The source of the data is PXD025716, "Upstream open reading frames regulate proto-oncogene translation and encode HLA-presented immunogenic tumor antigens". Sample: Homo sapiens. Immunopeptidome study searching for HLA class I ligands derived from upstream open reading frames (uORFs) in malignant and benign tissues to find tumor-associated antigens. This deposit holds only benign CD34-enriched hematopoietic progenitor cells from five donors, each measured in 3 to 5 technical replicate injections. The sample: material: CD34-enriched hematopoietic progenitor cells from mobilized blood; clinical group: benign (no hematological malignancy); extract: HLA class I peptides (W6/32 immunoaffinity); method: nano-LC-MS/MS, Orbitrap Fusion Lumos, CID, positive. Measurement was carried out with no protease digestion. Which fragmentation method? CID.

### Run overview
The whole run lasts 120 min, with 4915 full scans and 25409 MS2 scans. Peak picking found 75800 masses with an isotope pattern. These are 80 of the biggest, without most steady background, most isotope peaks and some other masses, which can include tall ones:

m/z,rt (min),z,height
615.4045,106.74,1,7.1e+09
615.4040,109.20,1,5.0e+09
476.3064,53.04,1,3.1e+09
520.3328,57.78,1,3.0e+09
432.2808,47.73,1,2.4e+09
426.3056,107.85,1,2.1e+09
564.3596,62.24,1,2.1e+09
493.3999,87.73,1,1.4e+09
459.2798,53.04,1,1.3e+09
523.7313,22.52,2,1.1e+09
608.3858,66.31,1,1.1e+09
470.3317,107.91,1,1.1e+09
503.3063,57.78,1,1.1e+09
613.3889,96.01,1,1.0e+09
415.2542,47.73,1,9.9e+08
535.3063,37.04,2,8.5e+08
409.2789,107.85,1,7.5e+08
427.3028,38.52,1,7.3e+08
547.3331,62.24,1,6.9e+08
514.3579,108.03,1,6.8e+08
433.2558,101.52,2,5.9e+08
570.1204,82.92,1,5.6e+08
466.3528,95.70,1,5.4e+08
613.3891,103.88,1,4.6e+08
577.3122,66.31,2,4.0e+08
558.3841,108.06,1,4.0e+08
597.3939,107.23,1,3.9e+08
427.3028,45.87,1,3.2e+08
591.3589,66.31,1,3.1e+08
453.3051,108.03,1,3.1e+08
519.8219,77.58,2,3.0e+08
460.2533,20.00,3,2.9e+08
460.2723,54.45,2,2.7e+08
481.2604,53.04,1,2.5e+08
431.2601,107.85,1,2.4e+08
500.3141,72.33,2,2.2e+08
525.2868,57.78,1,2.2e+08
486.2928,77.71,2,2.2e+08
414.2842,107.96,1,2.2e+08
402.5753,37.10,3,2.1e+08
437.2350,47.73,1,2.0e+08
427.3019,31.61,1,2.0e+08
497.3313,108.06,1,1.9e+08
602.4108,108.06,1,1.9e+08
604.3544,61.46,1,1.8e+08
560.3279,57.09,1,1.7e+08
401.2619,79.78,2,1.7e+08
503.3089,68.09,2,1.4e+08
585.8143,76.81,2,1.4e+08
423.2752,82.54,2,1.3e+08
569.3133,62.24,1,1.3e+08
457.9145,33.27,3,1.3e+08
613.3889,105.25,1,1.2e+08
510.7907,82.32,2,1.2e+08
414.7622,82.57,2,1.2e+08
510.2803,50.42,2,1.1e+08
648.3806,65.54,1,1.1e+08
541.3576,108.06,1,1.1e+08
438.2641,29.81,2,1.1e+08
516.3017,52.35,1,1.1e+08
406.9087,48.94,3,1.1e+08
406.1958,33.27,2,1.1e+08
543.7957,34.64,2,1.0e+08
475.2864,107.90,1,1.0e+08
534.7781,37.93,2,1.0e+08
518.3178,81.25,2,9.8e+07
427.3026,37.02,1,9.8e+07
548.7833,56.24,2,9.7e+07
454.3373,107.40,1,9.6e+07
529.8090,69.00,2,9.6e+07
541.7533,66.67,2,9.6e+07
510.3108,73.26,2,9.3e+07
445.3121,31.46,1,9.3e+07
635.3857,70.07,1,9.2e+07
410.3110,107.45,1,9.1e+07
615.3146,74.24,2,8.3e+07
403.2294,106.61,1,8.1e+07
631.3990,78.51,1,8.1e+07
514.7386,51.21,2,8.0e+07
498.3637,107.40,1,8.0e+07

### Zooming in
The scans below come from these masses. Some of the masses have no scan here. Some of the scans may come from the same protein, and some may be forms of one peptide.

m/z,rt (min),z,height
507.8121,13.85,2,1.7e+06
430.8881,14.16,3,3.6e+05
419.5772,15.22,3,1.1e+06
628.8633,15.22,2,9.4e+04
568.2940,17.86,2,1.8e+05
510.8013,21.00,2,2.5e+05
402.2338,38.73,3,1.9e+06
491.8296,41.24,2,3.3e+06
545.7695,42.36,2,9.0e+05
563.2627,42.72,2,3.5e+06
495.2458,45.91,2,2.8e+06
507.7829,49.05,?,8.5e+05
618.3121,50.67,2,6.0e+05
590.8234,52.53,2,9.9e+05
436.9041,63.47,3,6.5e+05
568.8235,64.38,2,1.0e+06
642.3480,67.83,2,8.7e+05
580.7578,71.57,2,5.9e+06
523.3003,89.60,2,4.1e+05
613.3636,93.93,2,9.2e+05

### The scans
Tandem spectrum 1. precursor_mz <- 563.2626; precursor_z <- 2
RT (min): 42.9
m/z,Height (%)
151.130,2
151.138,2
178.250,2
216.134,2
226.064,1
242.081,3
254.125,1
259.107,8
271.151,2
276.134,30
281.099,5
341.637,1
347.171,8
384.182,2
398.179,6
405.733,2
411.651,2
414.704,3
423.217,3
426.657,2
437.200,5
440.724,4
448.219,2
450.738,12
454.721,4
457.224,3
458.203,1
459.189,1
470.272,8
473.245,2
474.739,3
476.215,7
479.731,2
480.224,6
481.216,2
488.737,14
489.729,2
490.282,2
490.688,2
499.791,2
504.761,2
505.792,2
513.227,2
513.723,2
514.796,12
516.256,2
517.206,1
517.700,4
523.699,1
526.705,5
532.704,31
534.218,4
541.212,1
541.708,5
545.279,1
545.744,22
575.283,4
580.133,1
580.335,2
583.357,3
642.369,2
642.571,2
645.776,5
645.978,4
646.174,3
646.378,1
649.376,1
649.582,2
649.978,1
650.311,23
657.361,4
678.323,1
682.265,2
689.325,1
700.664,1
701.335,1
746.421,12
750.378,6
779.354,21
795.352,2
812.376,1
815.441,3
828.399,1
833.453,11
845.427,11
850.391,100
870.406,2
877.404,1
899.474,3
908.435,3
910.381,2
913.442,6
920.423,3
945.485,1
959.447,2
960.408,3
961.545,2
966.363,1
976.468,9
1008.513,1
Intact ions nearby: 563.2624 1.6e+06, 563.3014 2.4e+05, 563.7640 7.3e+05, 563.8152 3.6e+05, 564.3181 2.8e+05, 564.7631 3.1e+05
Peptide candidates:
1) FQAEVNRMM (0.99)
Protein: Endoplasmin (HSP90B1, P14625)
Annotated peaks:
281.099 y(2)
437.200 y(3)
650.311 y(5)
779.354 y(6)
850.391 y(7)
489.729 y(8) 2+
276.134 b(2)
347.171 b(3)
476.215 b(4)
575.283 b(5)
689.325 b(6)
845.427 b(7)
423.217 b(7) 2+
976.468 b(8)
488.737 b(8) 2+
534.218 y(4)-NH3
481.216 y(8)-NH3 2+
259.107 b(2)-NH3
458.203 b(4)-H2O
459.189 b(4)-NH3
828.399 b(7)-NH3
414.704 b(7)-NH3 2+
959.447 b(8)-NH3
479.731 b(8)-H2O 2+
480.224 b(8)-NH3 2+
448.219 a(4)
271.151 internal NR

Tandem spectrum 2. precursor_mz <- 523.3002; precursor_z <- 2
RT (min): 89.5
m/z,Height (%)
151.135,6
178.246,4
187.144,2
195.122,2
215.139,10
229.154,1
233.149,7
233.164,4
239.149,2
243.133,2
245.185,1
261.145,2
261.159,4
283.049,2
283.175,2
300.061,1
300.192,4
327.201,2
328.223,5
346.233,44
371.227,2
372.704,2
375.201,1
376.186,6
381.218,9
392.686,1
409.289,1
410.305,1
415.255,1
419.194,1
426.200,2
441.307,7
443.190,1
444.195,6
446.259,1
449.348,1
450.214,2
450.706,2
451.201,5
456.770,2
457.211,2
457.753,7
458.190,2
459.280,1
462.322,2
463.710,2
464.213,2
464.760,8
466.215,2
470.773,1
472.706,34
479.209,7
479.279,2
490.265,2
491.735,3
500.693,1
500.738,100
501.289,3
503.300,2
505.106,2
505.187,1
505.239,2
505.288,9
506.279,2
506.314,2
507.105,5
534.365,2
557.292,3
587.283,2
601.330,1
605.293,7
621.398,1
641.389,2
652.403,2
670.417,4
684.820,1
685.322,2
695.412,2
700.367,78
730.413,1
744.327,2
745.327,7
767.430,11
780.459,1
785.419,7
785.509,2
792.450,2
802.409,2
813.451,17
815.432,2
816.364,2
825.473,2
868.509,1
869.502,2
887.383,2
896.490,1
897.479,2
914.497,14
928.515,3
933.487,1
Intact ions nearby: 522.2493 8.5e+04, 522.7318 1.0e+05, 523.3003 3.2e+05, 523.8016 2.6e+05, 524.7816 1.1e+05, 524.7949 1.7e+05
Peptide candidates:
1) IFDPNILTI (0.99)
Protein: Methionine synthase (MTR, Q99707)
Annotated peaks:
233.149 y(2)
346.233 y(3)
670.417 y(6)
261.159 b(2)
376.186 b(3)
587.283 b(5)
700.367 b(6)
813.451 b(7)
914.497 b(8)
215.139 y(2)-H2O
328.223 y(3)-H2O
441.307 y(4)-H2O
652.403 y(6)-H2O
767.430 y(7)-H2O
896.490 b(8)-H2O
897.479 b(8)-NH3
233.164 a(2)

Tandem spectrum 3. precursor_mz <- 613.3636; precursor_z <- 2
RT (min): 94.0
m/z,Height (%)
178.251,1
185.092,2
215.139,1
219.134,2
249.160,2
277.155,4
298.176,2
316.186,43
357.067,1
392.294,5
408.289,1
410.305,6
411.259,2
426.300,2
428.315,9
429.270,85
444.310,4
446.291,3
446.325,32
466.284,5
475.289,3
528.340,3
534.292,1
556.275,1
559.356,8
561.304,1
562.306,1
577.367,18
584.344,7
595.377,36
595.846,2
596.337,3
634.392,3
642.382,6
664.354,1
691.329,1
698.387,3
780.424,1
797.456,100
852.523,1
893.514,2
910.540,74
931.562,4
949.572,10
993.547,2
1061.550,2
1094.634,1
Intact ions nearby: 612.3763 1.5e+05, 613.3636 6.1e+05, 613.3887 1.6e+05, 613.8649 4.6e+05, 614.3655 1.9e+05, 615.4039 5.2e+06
Peptide candidates:
1) IYPPINVLPSL (0.99)
Protein: V-type proton ATPase subunit B, brain isoform (ATP6V1B2, P21281) (or a close relative)
Annotated peaks:
219.134 y(2)
316.186 y(3)
429.270 y(4)
528.340 y(5)
642.382 y(6)
852.523 y(8)
949.572 y(9)
277.155 b(2)
584.344 b(5)
698.387 b(6)
797.456 b(7)
910.540 b(8)
1094.634 b(10)
298.176 y(3)-H2O
411.259 y(4)-H2O
931.562 y(9)-H2O
780.424 b(7)-NH3
893.514 b(8)-NH3
249.160 a(2)
185.092 internal PS
634.392 internal PPINVL

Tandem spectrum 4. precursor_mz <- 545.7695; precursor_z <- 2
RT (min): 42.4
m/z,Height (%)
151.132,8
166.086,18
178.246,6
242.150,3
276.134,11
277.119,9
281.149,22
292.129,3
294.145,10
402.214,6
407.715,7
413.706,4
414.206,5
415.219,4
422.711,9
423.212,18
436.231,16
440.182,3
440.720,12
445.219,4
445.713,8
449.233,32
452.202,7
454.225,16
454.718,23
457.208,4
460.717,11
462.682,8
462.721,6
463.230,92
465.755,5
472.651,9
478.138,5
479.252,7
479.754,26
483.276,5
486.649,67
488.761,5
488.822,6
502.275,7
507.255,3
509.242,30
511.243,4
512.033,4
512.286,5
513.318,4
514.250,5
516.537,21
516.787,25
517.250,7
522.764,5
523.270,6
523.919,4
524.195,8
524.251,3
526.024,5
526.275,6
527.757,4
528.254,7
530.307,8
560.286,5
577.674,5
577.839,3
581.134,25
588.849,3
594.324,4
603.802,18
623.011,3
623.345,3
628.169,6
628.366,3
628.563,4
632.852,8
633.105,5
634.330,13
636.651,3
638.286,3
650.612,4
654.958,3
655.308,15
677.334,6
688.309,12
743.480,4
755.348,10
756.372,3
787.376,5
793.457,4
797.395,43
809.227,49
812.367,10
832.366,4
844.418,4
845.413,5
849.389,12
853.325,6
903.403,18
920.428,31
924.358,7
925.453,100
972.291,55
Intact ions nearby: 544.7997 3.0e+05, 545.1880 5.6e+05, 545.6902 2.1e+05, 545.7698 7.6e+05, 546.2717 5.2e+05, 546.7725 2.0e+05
Peptide candidates:
1) GIAGHPTYQF (0.99)
Protein: Dual specificity tyrosine-phosphorylation-regulated kinase 1A (DYRK1A, Q13627)
Annotated peaks:
166.086 y(1)
294.145 y(2)
457.208 y(3)
655.308 y(5)
849.389 y(7)
920.428 y(8)
460.717 y(8) 2+
242.150 b(3)
436.231 b(5)
634.330 b(7)
797.395 b(8)
925.453 b(9)
463.230 b(9) 2+
276.134 y(2)-H2O
277.119 y(2)-NH3
440.182 y(3)-NH3
638.286 y(5)-NH3
832.366 y(7)-NH3
903.403 y(8)-NH3
452.202 y(8)-NH3 2+
454.225 b(9)-H2O 2+
454.718 b(9)-NH3 2+

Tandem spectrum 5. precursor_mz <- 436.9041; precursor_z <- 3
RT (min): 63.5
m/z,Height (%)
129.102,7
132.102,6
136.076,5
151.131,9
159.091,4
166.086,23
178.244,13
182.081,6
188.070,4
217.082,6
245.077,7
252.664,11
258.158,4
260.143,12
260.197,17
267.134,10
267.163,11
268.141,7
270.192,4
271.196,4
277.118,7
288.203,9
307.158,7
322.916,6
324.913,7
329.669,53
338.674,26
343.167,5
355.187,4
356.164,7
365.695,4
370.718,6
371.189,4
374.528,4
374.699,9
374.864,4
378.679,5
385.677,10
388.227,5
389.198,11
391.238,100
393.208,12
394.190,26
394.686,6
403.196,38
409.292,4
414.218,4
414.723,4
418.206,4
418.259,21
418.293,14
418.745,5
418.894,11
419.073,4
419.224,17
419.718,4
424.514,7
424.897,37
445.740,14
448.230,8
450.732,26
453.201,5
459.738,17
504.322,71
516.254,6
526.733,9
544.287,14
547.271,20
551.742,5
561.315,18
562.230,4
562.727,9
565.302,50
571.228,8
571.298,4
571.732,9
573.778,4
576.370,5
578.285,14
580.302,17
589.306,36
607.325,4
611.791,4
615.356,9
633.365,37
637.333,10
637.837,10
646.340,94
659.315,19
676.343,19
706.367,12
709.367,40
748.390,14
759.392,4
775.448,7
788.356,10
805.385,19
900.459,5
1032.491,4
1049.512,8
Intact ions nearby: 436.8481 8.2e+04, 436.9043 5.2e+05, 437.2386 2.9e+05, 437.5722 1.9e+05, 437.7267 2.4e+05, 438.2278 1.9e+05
Peptide candidates:
1) QRYLDELMKL (0.99)
Protein: Ras GTPase-activating-like protein IQGAP1 (IQGAP1, P46940)
Annotated peaks:
132.102 y(1)
260.197 y(2)
391.238 y(3)
504.322 y(4)
252.664 y(4) 2+
633.365 y(5)
748.390 y(6)
374.699 y(6) 2+
448.230 b(3)
561.315 b(4)
676.343 b(5)
338.674 b(5) 2+
805.385 b(6)
403.196 b(6) 2+
459.738 b(7) 2+
1049.512 b(8)
589.306 b(9) 2+
615.356 y(5)-H2O
365.695 y(6)-H2O 2+
268.141 b(2)-NH3
544.287 b(4)-NH3
659.315 b(5)-NH3
329.669 b(5)-H2O 2+
788.356 b(6)-NH3
394.190 b(6)-H2O 2+
394.686 b(6)-NH3 2+
900.459 b(7)-H2O
450.732 b(7)-H2O 2+
1032.491 b(8)-NH3
516.254 b(8)-H2O 2+
580.302 b(9)-H2O 2+
217.082 internal DE-CO
245.077 internal DE
260.143 internal MK
136.076 immonium Y

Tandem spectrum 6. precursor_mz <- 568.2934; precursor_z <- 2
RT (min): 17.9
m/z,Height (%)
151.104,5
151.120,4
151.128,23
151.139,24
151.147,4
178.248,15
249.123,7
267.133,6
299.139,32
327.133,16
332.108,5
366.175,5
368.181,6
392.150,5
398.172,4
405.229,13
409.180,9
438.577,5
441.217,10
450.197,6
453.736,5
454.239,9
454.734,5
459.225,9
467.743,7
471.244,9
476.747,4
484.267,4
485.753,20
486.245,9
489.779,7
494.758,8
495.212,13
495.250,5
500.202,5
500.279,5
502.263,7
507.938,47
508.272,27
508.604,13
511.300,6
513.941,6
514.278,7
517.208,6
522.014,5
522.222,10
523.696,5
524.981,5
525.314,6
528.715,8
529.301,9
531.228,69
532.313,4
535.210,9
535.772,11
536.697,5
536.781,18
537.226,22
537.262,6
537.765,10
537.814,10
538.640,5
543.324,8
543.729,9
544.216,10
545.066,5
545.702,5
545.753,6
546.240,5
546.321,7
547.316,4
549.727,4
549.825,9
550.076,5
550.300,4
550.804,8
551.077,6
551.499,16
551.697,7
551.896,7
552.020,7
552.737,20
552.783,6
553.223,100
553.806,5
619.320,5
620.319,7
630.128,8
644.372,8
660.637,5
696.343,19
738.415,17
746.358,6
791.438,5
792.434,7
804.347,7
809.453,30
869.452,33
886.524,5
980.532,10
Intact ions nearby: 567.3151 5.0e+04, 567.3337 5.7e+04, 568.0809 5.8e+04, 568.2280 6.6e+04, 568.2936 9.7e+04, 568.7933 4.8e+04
Peptide candidates:
1) YYASQKKTF (0.98)
Protein: Endoplasmin (HSP90B1, P14625)
Annotated peaks:
267.133 y(2)
738.415 y(6)
809.453 y(7)
405.229 y(7) 2+
327.133 b(2)
398.172 b(3)
869.452 b(7)
485.753 b(8) 2+
249.123 y(2)-H2O
791.438 y(7)-H2O
476.747 b(8)-H2O 2+
299.139 a(2)

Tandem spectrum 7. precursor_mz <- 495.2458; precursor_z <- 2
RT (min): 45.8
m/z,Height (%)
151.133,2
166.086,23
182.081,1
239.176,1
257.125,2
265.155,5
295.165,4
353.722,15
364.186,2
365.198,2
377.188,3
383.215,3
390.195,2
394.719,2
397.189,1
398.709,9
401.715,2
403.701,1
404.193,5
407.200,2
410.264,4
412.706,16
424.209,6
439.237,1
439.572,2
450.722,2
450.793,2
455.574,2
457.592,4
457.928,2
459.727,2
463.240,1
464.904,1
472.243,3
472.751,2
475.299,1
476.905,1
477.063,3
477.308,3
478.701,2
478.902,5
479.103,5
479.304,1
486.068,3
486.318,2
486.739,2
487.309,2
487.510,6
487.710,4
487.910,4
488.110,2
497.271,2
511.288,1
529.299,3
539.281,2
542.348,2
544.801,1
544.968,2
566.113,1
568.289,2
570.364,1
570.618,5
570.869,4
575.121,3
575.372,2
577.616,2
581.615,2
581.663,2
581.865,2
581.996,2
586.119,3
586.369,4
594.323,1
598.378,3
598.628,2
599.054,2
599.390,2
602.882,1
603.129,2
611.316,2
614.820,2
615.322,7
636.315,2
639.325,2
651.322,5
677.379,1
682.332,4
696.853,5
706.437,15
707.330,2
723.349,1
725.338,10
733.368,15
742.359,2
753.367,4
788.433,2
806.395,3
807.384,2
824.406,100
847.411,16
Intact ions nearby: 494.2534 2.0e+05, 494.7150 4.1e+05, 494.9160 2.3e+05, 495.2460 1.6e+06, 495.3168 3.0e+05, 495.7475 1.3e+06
Peptide candidates:
1) AANPHSFVF (0.99)
Protein: Suppressor of SWI4 1 homolog (PPAN, Q9NQ55)
Annotated peaks:
166.086 y(1)
265.155 y(2)
636.315 y(5)
733.368 y(6)
847.411 y(7)
424.209 y(7) 2+
459.727 y(8) 2+
257.125 b(3)
725.338 b(7)
824.406 b(8)
412.706 b(8) 2+
450.722 y(8)-H2O 2+
707.330 b(7)-H2O
806.395 b(8)-H2O
807.384 b(8)-NH3
403.701 b(8)-H2O 2+
404.193 b(8)-NH3 2+
568.289 internal PHSFV

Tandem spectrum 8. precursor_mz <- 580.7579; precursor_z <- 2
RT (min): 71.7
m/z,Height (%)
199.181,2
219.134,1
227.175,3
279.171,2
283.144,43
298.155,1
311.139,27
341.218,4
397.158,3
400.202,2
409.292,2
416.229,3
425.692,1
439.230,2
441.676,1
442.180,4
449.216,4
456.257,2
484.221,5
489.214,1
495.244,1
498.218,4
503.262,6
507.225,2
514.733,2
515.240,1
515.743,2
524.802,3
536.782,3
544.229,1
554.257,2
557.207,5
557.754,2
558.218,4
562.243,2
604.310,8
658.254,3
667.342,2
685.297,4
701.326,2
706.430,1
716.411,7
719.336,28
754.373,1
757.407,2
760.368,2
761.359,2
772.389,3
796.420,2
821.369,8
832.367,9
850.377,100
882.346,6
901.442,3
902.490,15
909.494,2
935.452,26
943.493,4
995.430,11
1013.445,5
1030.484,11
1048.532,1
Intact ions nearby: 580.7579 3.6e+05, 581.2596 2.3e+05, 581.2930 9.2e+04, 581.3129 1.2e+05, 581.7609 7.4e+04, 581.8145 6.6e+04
Peptide candidates:
1) FYMDTSHLF (0.99)
Protein: Protein PRRC2C (PRRC2C, Q9Y520)
Annotated peaks:
279.171 y(2)
416.229 y(3)
503.262 y(4)
604.310 y(5)
719.336 y(6)
850.377 y(7)
425.692 y(7) 2+
1013.445 y(8)
507.225 y(8) 2+
311.139 b(2)
442.180 b(3)
557.207 b(4)
658.254 b(5)
882.346 b(7)
441.676 b(7) 2+
995.430 b(8)
498.218 b(8) 2+
701.326 y(6)-H2O
832.367 y(7)-H2O
489.214 b(8)-H2O 2+
283.144 a(2)
439.230 internal TSHL
Probably mixed in: ILNPDNSFEI, 2+, precursor 581.29. Ions: b(2) 227.175, b(3) 341.218, y(4) 495.244, b(6) 667.342, b(7) 754.373, y(7) 821.369, b(8) 901.442, b(9) 1030.484

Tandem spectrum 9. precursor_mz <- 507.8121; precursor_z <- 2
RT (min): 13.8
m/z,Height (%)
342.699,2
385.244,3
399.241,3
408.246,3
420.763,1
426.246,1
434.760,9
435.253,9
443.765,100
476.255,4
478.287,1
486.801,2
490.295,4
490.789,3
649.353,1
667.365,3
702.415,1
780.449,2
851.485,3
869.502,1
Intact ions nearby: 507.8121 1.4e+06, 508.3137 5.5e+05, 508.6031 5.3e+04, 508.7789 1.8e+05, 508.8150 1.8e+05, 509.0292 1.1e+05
Peptide candidates:
1) RRNLGSIAK (0.99)
Protein: Ras GTPase-activating-like protein IQGAP1 (IQGAP1, P46940)
Annotated peaks:
702.415 y(7)
342.699 b(6) 2+
399.241 b(7) 2+
434.760 b(8) 2+
420.763 y(8)-H2O 2+
667.365 b(6)-NH3
780.449 b(7)-NH3
851.485 b(8)-NH3
426.246 b(8)-NH3 2+

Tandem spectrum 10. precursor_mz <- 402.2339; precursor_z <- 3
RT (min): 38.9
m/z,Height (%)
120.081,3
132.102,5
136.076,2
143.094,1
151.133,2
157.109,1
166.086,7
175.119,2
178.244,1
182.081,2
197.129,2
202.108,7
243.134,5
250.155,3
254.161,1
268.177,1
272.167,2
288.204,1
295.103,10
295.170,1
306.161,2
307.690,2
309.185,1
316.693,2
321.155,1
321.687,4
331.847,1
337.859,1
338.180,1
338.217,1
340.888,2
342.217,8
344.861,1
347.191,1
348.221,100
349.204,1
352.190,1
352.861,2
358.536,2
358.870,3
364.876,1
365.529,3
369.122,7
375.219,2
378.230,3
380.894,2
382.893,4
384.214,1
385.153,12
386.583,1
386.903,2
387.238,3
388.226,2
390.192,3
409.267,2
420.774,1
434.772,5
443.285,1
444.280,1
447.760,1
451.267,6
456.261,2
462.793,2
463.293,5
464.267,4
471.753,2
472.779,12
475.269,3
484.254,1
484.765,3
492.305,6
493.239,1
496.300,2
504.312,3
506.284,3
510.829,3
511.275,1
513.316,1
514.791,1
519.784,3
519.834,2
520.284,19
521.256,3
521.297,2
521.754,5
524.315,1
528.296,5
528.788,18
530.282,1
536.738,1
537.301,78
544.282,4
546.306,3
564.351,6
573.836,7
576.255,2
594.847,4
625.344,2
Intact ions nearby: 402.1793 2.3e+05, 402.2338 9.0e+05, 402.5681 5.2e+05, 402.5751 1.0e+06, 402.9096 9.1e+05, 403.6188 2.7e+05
Peptide candidates: not identified

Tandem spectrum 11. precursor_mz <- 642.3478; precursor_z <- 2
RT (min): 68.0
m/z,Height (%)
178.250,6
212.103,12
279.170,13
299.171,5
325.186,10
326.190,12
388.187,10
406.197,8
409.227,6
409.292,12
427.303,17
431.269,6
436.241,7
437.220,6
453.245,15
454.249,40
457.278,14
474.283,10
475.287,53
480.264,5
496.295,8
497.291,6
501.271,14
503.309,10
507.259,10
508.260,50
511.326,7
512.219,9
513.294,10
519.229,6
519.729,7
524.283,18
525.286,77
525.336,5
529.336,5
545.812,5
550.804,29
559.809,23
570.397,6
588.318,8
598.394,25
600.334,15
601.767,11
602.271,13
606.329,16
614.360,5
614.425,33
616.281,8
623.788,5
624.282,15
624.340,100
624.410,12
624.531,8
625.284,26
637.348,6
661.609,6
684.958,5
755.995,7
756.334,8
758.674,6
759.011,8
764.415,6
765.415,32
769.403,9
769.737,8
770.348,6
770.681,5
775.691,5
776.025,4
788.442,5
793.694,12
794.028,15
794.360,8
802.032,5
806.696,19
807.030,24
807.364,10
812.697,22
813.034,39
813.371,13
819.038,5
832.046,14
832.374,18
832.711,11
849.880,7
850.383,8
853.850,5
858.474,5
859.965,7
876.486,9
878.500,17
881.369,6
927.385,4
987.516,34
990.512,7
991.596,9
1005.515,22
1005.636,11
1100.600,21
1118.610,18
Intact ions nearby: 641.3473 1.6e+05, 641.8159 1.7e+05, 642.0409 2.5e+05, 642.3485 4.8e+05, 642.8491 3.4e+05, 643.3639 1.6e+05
Peptide candidates:
1) EYLLKQTELF (0.99)
Protein: SWI/SNF-related matrix-associated actin-dependent regulator of chromatin subfamily A member 5 (SMARCA5, O60264)
Annotated peaks:
279.170 y(2)
765.415 y(6)
878.500 y(7)
496.295 y(8) 2+
406.197 b(3)
876.486 b(7)
1118.610 b(9)
559.809 b(9) 2+
388.187 b(3)-H2O
501.271 b(4)-H2O
858.474 b(7)-H2O
987.516 b(8)-H2O
1100.600 b(9)-H2O
550.804 b(9)-H2O 2+

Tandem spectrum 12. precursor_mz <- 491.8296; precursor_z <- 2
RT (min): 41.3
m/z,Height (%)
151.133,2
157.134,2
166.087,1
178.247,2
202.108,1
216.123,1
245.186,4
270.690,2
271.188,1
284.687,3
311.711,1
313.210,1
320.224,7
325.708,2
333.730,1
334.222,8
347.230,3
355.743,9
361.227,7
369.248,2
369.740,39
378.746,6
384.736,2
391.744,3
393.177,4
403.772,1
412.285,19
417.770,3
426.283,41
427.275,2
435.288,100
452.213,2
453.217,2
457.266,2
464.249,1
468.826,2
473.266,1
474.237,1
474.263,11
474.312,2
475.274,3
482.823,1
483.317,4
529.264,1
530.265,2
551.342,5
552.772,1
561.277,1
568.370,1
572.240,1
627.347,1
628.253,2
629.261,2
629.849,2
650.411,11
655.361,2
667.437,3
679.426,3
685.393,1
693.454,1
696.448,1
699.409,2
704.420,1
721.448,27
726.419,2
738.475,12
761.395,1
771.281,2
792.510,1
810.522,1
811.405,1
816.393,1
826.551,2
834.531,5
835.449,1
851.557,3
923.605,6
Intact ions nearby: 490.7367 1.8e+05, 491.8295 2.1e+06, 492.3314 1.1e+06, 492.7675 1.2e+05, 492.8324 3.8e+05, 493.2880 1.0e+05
Peptide candidates:
1) RRLAAVALI (0.99)
Protein: Ras GTPase-activating-like protein IQGAP1 (IQGAP1, P46940)
Annotated peaks:
245.186 y(2)
826.551 y(8)
313.210 b(2)
568.370 b(5)
284.687 b(5) 2+
667.437 b(6)
334.222 b(6) 2+
738.475 b(7)
369.740 b(7) 2+
851.557 b(8)
426.283 b(8) 2+
551.342 b(5)-NH3
650.411 b(6)-NH3
325.708 b(6)-NH3 2+
721.448 b(7)-NH3
361.227 b(7)-NH3 2+
834.531 b(8)-NH3
417.770 b(8)-NH3 2+
482.823 precursor-H2O 2+
483.317 precursor-NH3 2+

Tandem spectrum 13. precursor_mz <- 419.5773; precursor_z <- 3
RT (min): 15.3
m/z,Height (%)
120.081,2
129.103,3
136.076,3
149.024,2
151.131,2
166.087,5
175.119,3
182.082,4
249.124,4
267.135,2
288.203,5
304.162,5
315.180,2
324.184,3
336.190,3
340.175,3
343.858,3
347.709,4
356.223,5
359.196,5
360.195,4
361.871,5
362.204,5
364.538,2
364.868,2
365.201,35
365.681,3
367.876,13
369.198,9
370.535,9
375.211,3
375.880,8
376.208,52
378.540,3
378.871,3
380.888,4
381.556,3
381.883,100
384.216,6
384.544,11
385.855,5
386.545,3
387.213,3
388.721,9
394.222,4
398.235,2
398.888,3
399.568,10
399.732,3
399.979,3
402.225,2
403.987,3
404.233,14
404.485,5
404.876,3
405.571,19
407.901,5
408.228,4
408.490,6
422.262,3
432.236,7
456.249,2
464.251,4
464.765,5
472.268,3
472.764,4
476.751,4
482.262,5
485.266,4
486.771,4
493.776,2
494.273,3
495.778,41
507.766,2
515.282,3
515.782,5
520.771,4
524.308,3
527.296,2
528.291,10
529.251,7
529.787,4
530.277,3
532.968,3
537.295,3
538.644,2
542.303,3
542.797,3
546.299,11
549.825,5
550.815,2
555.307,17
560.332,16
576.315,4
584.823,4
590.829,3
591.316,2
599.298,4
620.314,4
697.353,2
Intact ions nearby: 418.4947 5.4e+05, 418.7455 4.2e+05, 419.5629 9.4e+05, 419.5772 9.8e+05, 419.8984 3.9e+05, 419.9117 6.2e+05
Peptide candidates:
1) RRRIEEERL (0.90)
Protein: Golgi resident protein GCP60 (ACBD3, Q9H3P7)
Annotated peaks:
288.203 y(2)
472.764 y(7) 2+
550.815 y(8) 2+
356.223 b(5) 2+
485.266 b(7) 2+
464.251 y(7)-NH3 2+
542.303 y(8)-NH3 2+
347.709 b(5)-NH3 2+
476.751 b(7)-NH3 2+
Probably mixed in: GRFAKSQSKTF, 3+, precursor 419.56. Ions: y(1) 166.087, y(2) 267.135, b(4) 432.236, y(4) 482.262, b(5) 560.332, y(6) 697.353

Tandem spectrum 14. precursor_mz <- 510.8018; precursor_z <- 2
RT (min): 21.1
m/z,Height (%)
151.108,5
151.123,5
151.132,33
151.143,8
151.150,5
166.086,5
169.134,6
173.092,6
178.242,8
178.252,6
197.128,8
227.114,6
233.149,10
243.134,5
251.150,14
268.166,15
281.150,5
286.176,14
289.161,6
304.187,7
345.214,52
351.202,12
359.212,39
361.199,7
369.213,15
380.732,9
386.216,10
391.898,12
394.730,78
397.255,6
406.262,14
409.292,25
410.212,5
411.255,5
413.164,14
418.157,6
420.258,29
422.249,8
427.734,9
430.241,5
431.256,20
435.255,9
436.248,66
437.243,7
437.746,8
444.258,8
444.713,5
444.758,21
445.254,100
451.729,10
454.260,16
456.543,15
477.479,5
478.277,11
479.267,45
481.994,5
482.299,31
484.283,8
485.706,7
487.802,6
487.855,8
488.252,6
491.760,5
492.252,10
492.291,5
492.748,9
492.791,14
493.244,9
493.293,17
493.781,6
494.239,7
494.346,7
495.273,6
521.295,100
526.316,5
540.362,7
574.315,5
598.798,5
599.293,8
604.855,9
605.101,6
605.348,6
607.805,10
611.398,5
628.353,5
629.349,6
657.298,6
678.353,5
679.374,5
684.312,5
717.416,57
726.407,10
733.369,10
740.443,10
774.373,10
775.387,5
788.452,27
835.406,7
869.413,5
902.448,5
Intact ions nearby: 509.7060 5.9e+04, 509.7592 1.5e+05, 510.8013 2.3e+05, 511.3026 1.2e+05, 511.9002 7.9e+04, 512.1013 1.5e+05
Peptide candidates:
1) LRNHPVATL (0.99)
Protein: Adenosine deaminase 2 (ADA2, Q9NZK5)
Annotated peaks:
233.149 y(2)
304.187 y(3)
454.260 y(8) 2+
521.295 b(4)
717.416 b(6)
359.212 b(6) 2+
788.452 b(7)
394.730 b(7) 2+
445.254 b(8) 2+
286.176 y(3)-H2O
482.299 y(5)-H2O
386.216 b(7)-NH3 2+
436.248 b(8)-H2O 2+
268.166 internal PVA
369.213 internal PVAT

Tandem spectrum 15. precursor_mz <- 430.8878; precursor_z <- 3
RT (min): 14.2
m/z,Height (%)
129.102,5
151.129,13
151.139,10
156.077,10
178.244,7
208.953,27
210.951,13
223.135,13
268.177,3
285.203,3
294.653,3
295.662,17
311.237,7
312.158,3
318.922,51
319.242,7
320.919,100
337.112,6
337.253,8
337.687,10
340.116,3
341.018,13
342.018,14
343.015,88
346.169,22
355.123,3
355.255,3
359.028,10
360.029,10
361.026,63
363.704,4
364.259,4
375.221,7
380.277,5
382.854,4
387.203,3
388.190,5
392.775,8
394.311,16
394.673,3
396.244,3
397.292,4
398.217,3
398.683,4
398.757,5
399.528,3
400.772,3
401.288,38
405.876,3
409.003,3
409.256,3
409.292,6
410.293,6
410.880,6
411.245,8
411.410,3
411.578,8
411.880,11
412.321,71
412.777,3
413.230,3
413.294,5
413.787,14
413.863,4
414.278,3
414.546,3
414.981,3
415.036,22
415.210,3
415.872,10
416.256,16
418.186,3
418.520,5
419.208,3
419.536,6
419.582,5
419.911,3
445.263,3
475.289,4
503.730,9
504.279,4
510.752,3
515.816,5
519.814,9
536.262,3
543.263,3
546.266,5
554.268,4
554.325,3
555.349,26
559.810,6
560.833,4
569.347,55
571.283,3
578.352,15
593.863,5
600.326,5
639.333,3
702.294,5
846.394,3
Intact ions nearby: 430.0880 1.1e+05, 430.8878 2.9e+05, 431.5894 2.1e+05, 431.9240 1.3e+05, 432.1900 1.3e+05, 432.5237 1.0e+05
Peptide candidates:
1) KRWEMDRGRG (0.90)
Protein: Suppressor of SWI4 1 homolog (PPAN, Q9NQ55)
Annotated peaks:
445.263 y(4)
223.135 y(4) 2+
346.169 y(6) 2+
503.730 y(8) 2+
388.190 y(9) 3+
285.203 b(2)
600.326 b(4)
846.394 b(6)
543.263 y(5)-NH3
268.177 b(2)-NH3

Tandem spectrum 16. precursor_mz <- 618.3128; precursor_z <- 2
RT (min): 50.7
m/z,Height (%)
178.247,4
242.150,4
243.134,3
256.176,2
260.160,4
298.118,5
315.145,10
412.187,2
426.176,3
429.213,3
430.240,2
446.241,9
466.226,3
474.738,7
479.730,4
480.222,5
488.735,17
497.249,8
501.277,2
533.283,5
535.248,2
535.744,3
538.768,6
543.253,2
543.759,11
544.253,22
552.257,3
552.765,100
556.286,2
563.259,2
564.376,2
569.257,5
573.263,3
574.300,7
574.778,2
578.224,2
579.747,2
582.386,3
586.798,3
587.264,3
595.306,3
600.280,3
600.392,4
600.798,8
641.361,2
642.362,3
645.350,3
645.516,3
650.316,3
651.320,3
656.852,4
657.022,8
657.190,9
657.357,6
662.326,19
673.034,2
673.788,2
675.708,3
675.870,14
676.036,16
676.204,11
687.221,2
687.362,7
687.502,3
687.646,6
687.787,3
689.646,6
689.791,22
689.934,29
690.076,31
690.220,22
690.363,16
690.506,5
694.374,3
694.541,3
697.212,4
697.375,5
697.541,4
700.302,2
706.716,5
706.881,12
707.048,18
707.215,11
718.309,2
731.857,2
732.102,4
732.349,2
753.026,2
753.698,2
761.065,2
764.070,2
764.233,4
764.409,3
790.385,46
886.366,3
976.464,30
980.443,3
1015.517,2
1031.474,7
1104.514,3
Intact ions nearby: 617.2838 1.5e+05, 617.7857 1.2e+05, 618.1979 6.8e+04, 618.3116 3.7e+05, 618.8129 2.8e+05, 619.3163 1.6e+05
Peptide candidates:
1) VRNYEQWQL (0.99)
Protein: E3 ubiquitin-protein ligase Itchy homolog (ITCH, Q96J02)
Annotated peaks:
260.160 y(2)
446.241 y(3)
574.300 y(4)
980.443 y(7)
256.176 b(2)
533.283 b(4)
662.326 b(5)
790.385 b(6)
976.464 b(7)
488.735 b(7) 2+
1104.514 b(8)
552.765 b(8) 2+
242.150 y(2)-H2O
243.134 y(2)-NH3
429.213 y(3)-NH3
556.286 y(4)-H2O
479.730 b(7)-H2O 2+
480.222 b(7)-NH3 2+
543.759 b(8)-H2O 2+
544.253 b(8)-NH3 2+
563.259 internal RNYE

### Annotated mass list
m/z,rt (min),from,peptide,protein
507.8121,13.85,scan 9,RRNLGSIAK,IQGAP1
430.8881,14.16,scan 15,KRWEMDRGRG,PPAN
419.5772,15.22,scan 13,RRRIEEERL,ACBD3
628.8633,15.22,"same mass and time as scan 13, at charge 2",RRRIEEERL,ACBD3
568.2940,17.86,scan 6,YYASQKKTF,HSP90B1
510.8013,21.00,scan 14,LRNHPVATL,ADA2
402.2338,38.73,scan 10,no label,-
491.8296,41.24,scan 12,RRLAAVALI,IQGAP1
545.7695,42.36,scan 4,GIAGHPTYQF,DYRK1A
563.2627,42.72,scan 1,FQAEVNRMM,HSP90B1
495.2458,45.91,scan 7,AANPHSFVF,PPAN
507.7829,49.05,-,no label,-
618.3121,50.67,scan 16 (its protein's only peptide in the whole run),VRNYEQWQL,ITCH (rests on one peptide)
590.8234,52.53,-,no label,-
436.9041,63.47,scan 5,QRYLDELMKL,IQGAP1
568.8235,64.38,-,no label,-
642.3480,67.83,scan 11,EYLLKQTELF,SMARCA5
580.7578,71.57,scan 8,FYMDTSHLF,PRRC2C
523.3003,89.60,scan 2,IFDPNILTI,MTR
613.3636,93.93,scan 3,IYPPINVLPSL,ATP6V1B2 (or a close relative)

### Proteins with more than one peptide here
- Scans 1 and 6: 2 peptides of Endoplasmin (HSP90B1, P14625). These scans cover residues 78-86 and 677-685 of its 803 residues.
- Scans 5, 9 and 12: 3 peptides of Ras GTPase-activating-like protein IQGAP1 (IQGAP1, P46940). These scans cover residues 387-395, 495-504 and 1222-1230 of its 1657 residues.
- Scans 7 and 15: 2 peptides of Suppressor of SWI4 1 homolog (PPAN, Q9NQ55). These scans cover residues 26-34 and 420-429 of its 473 residues.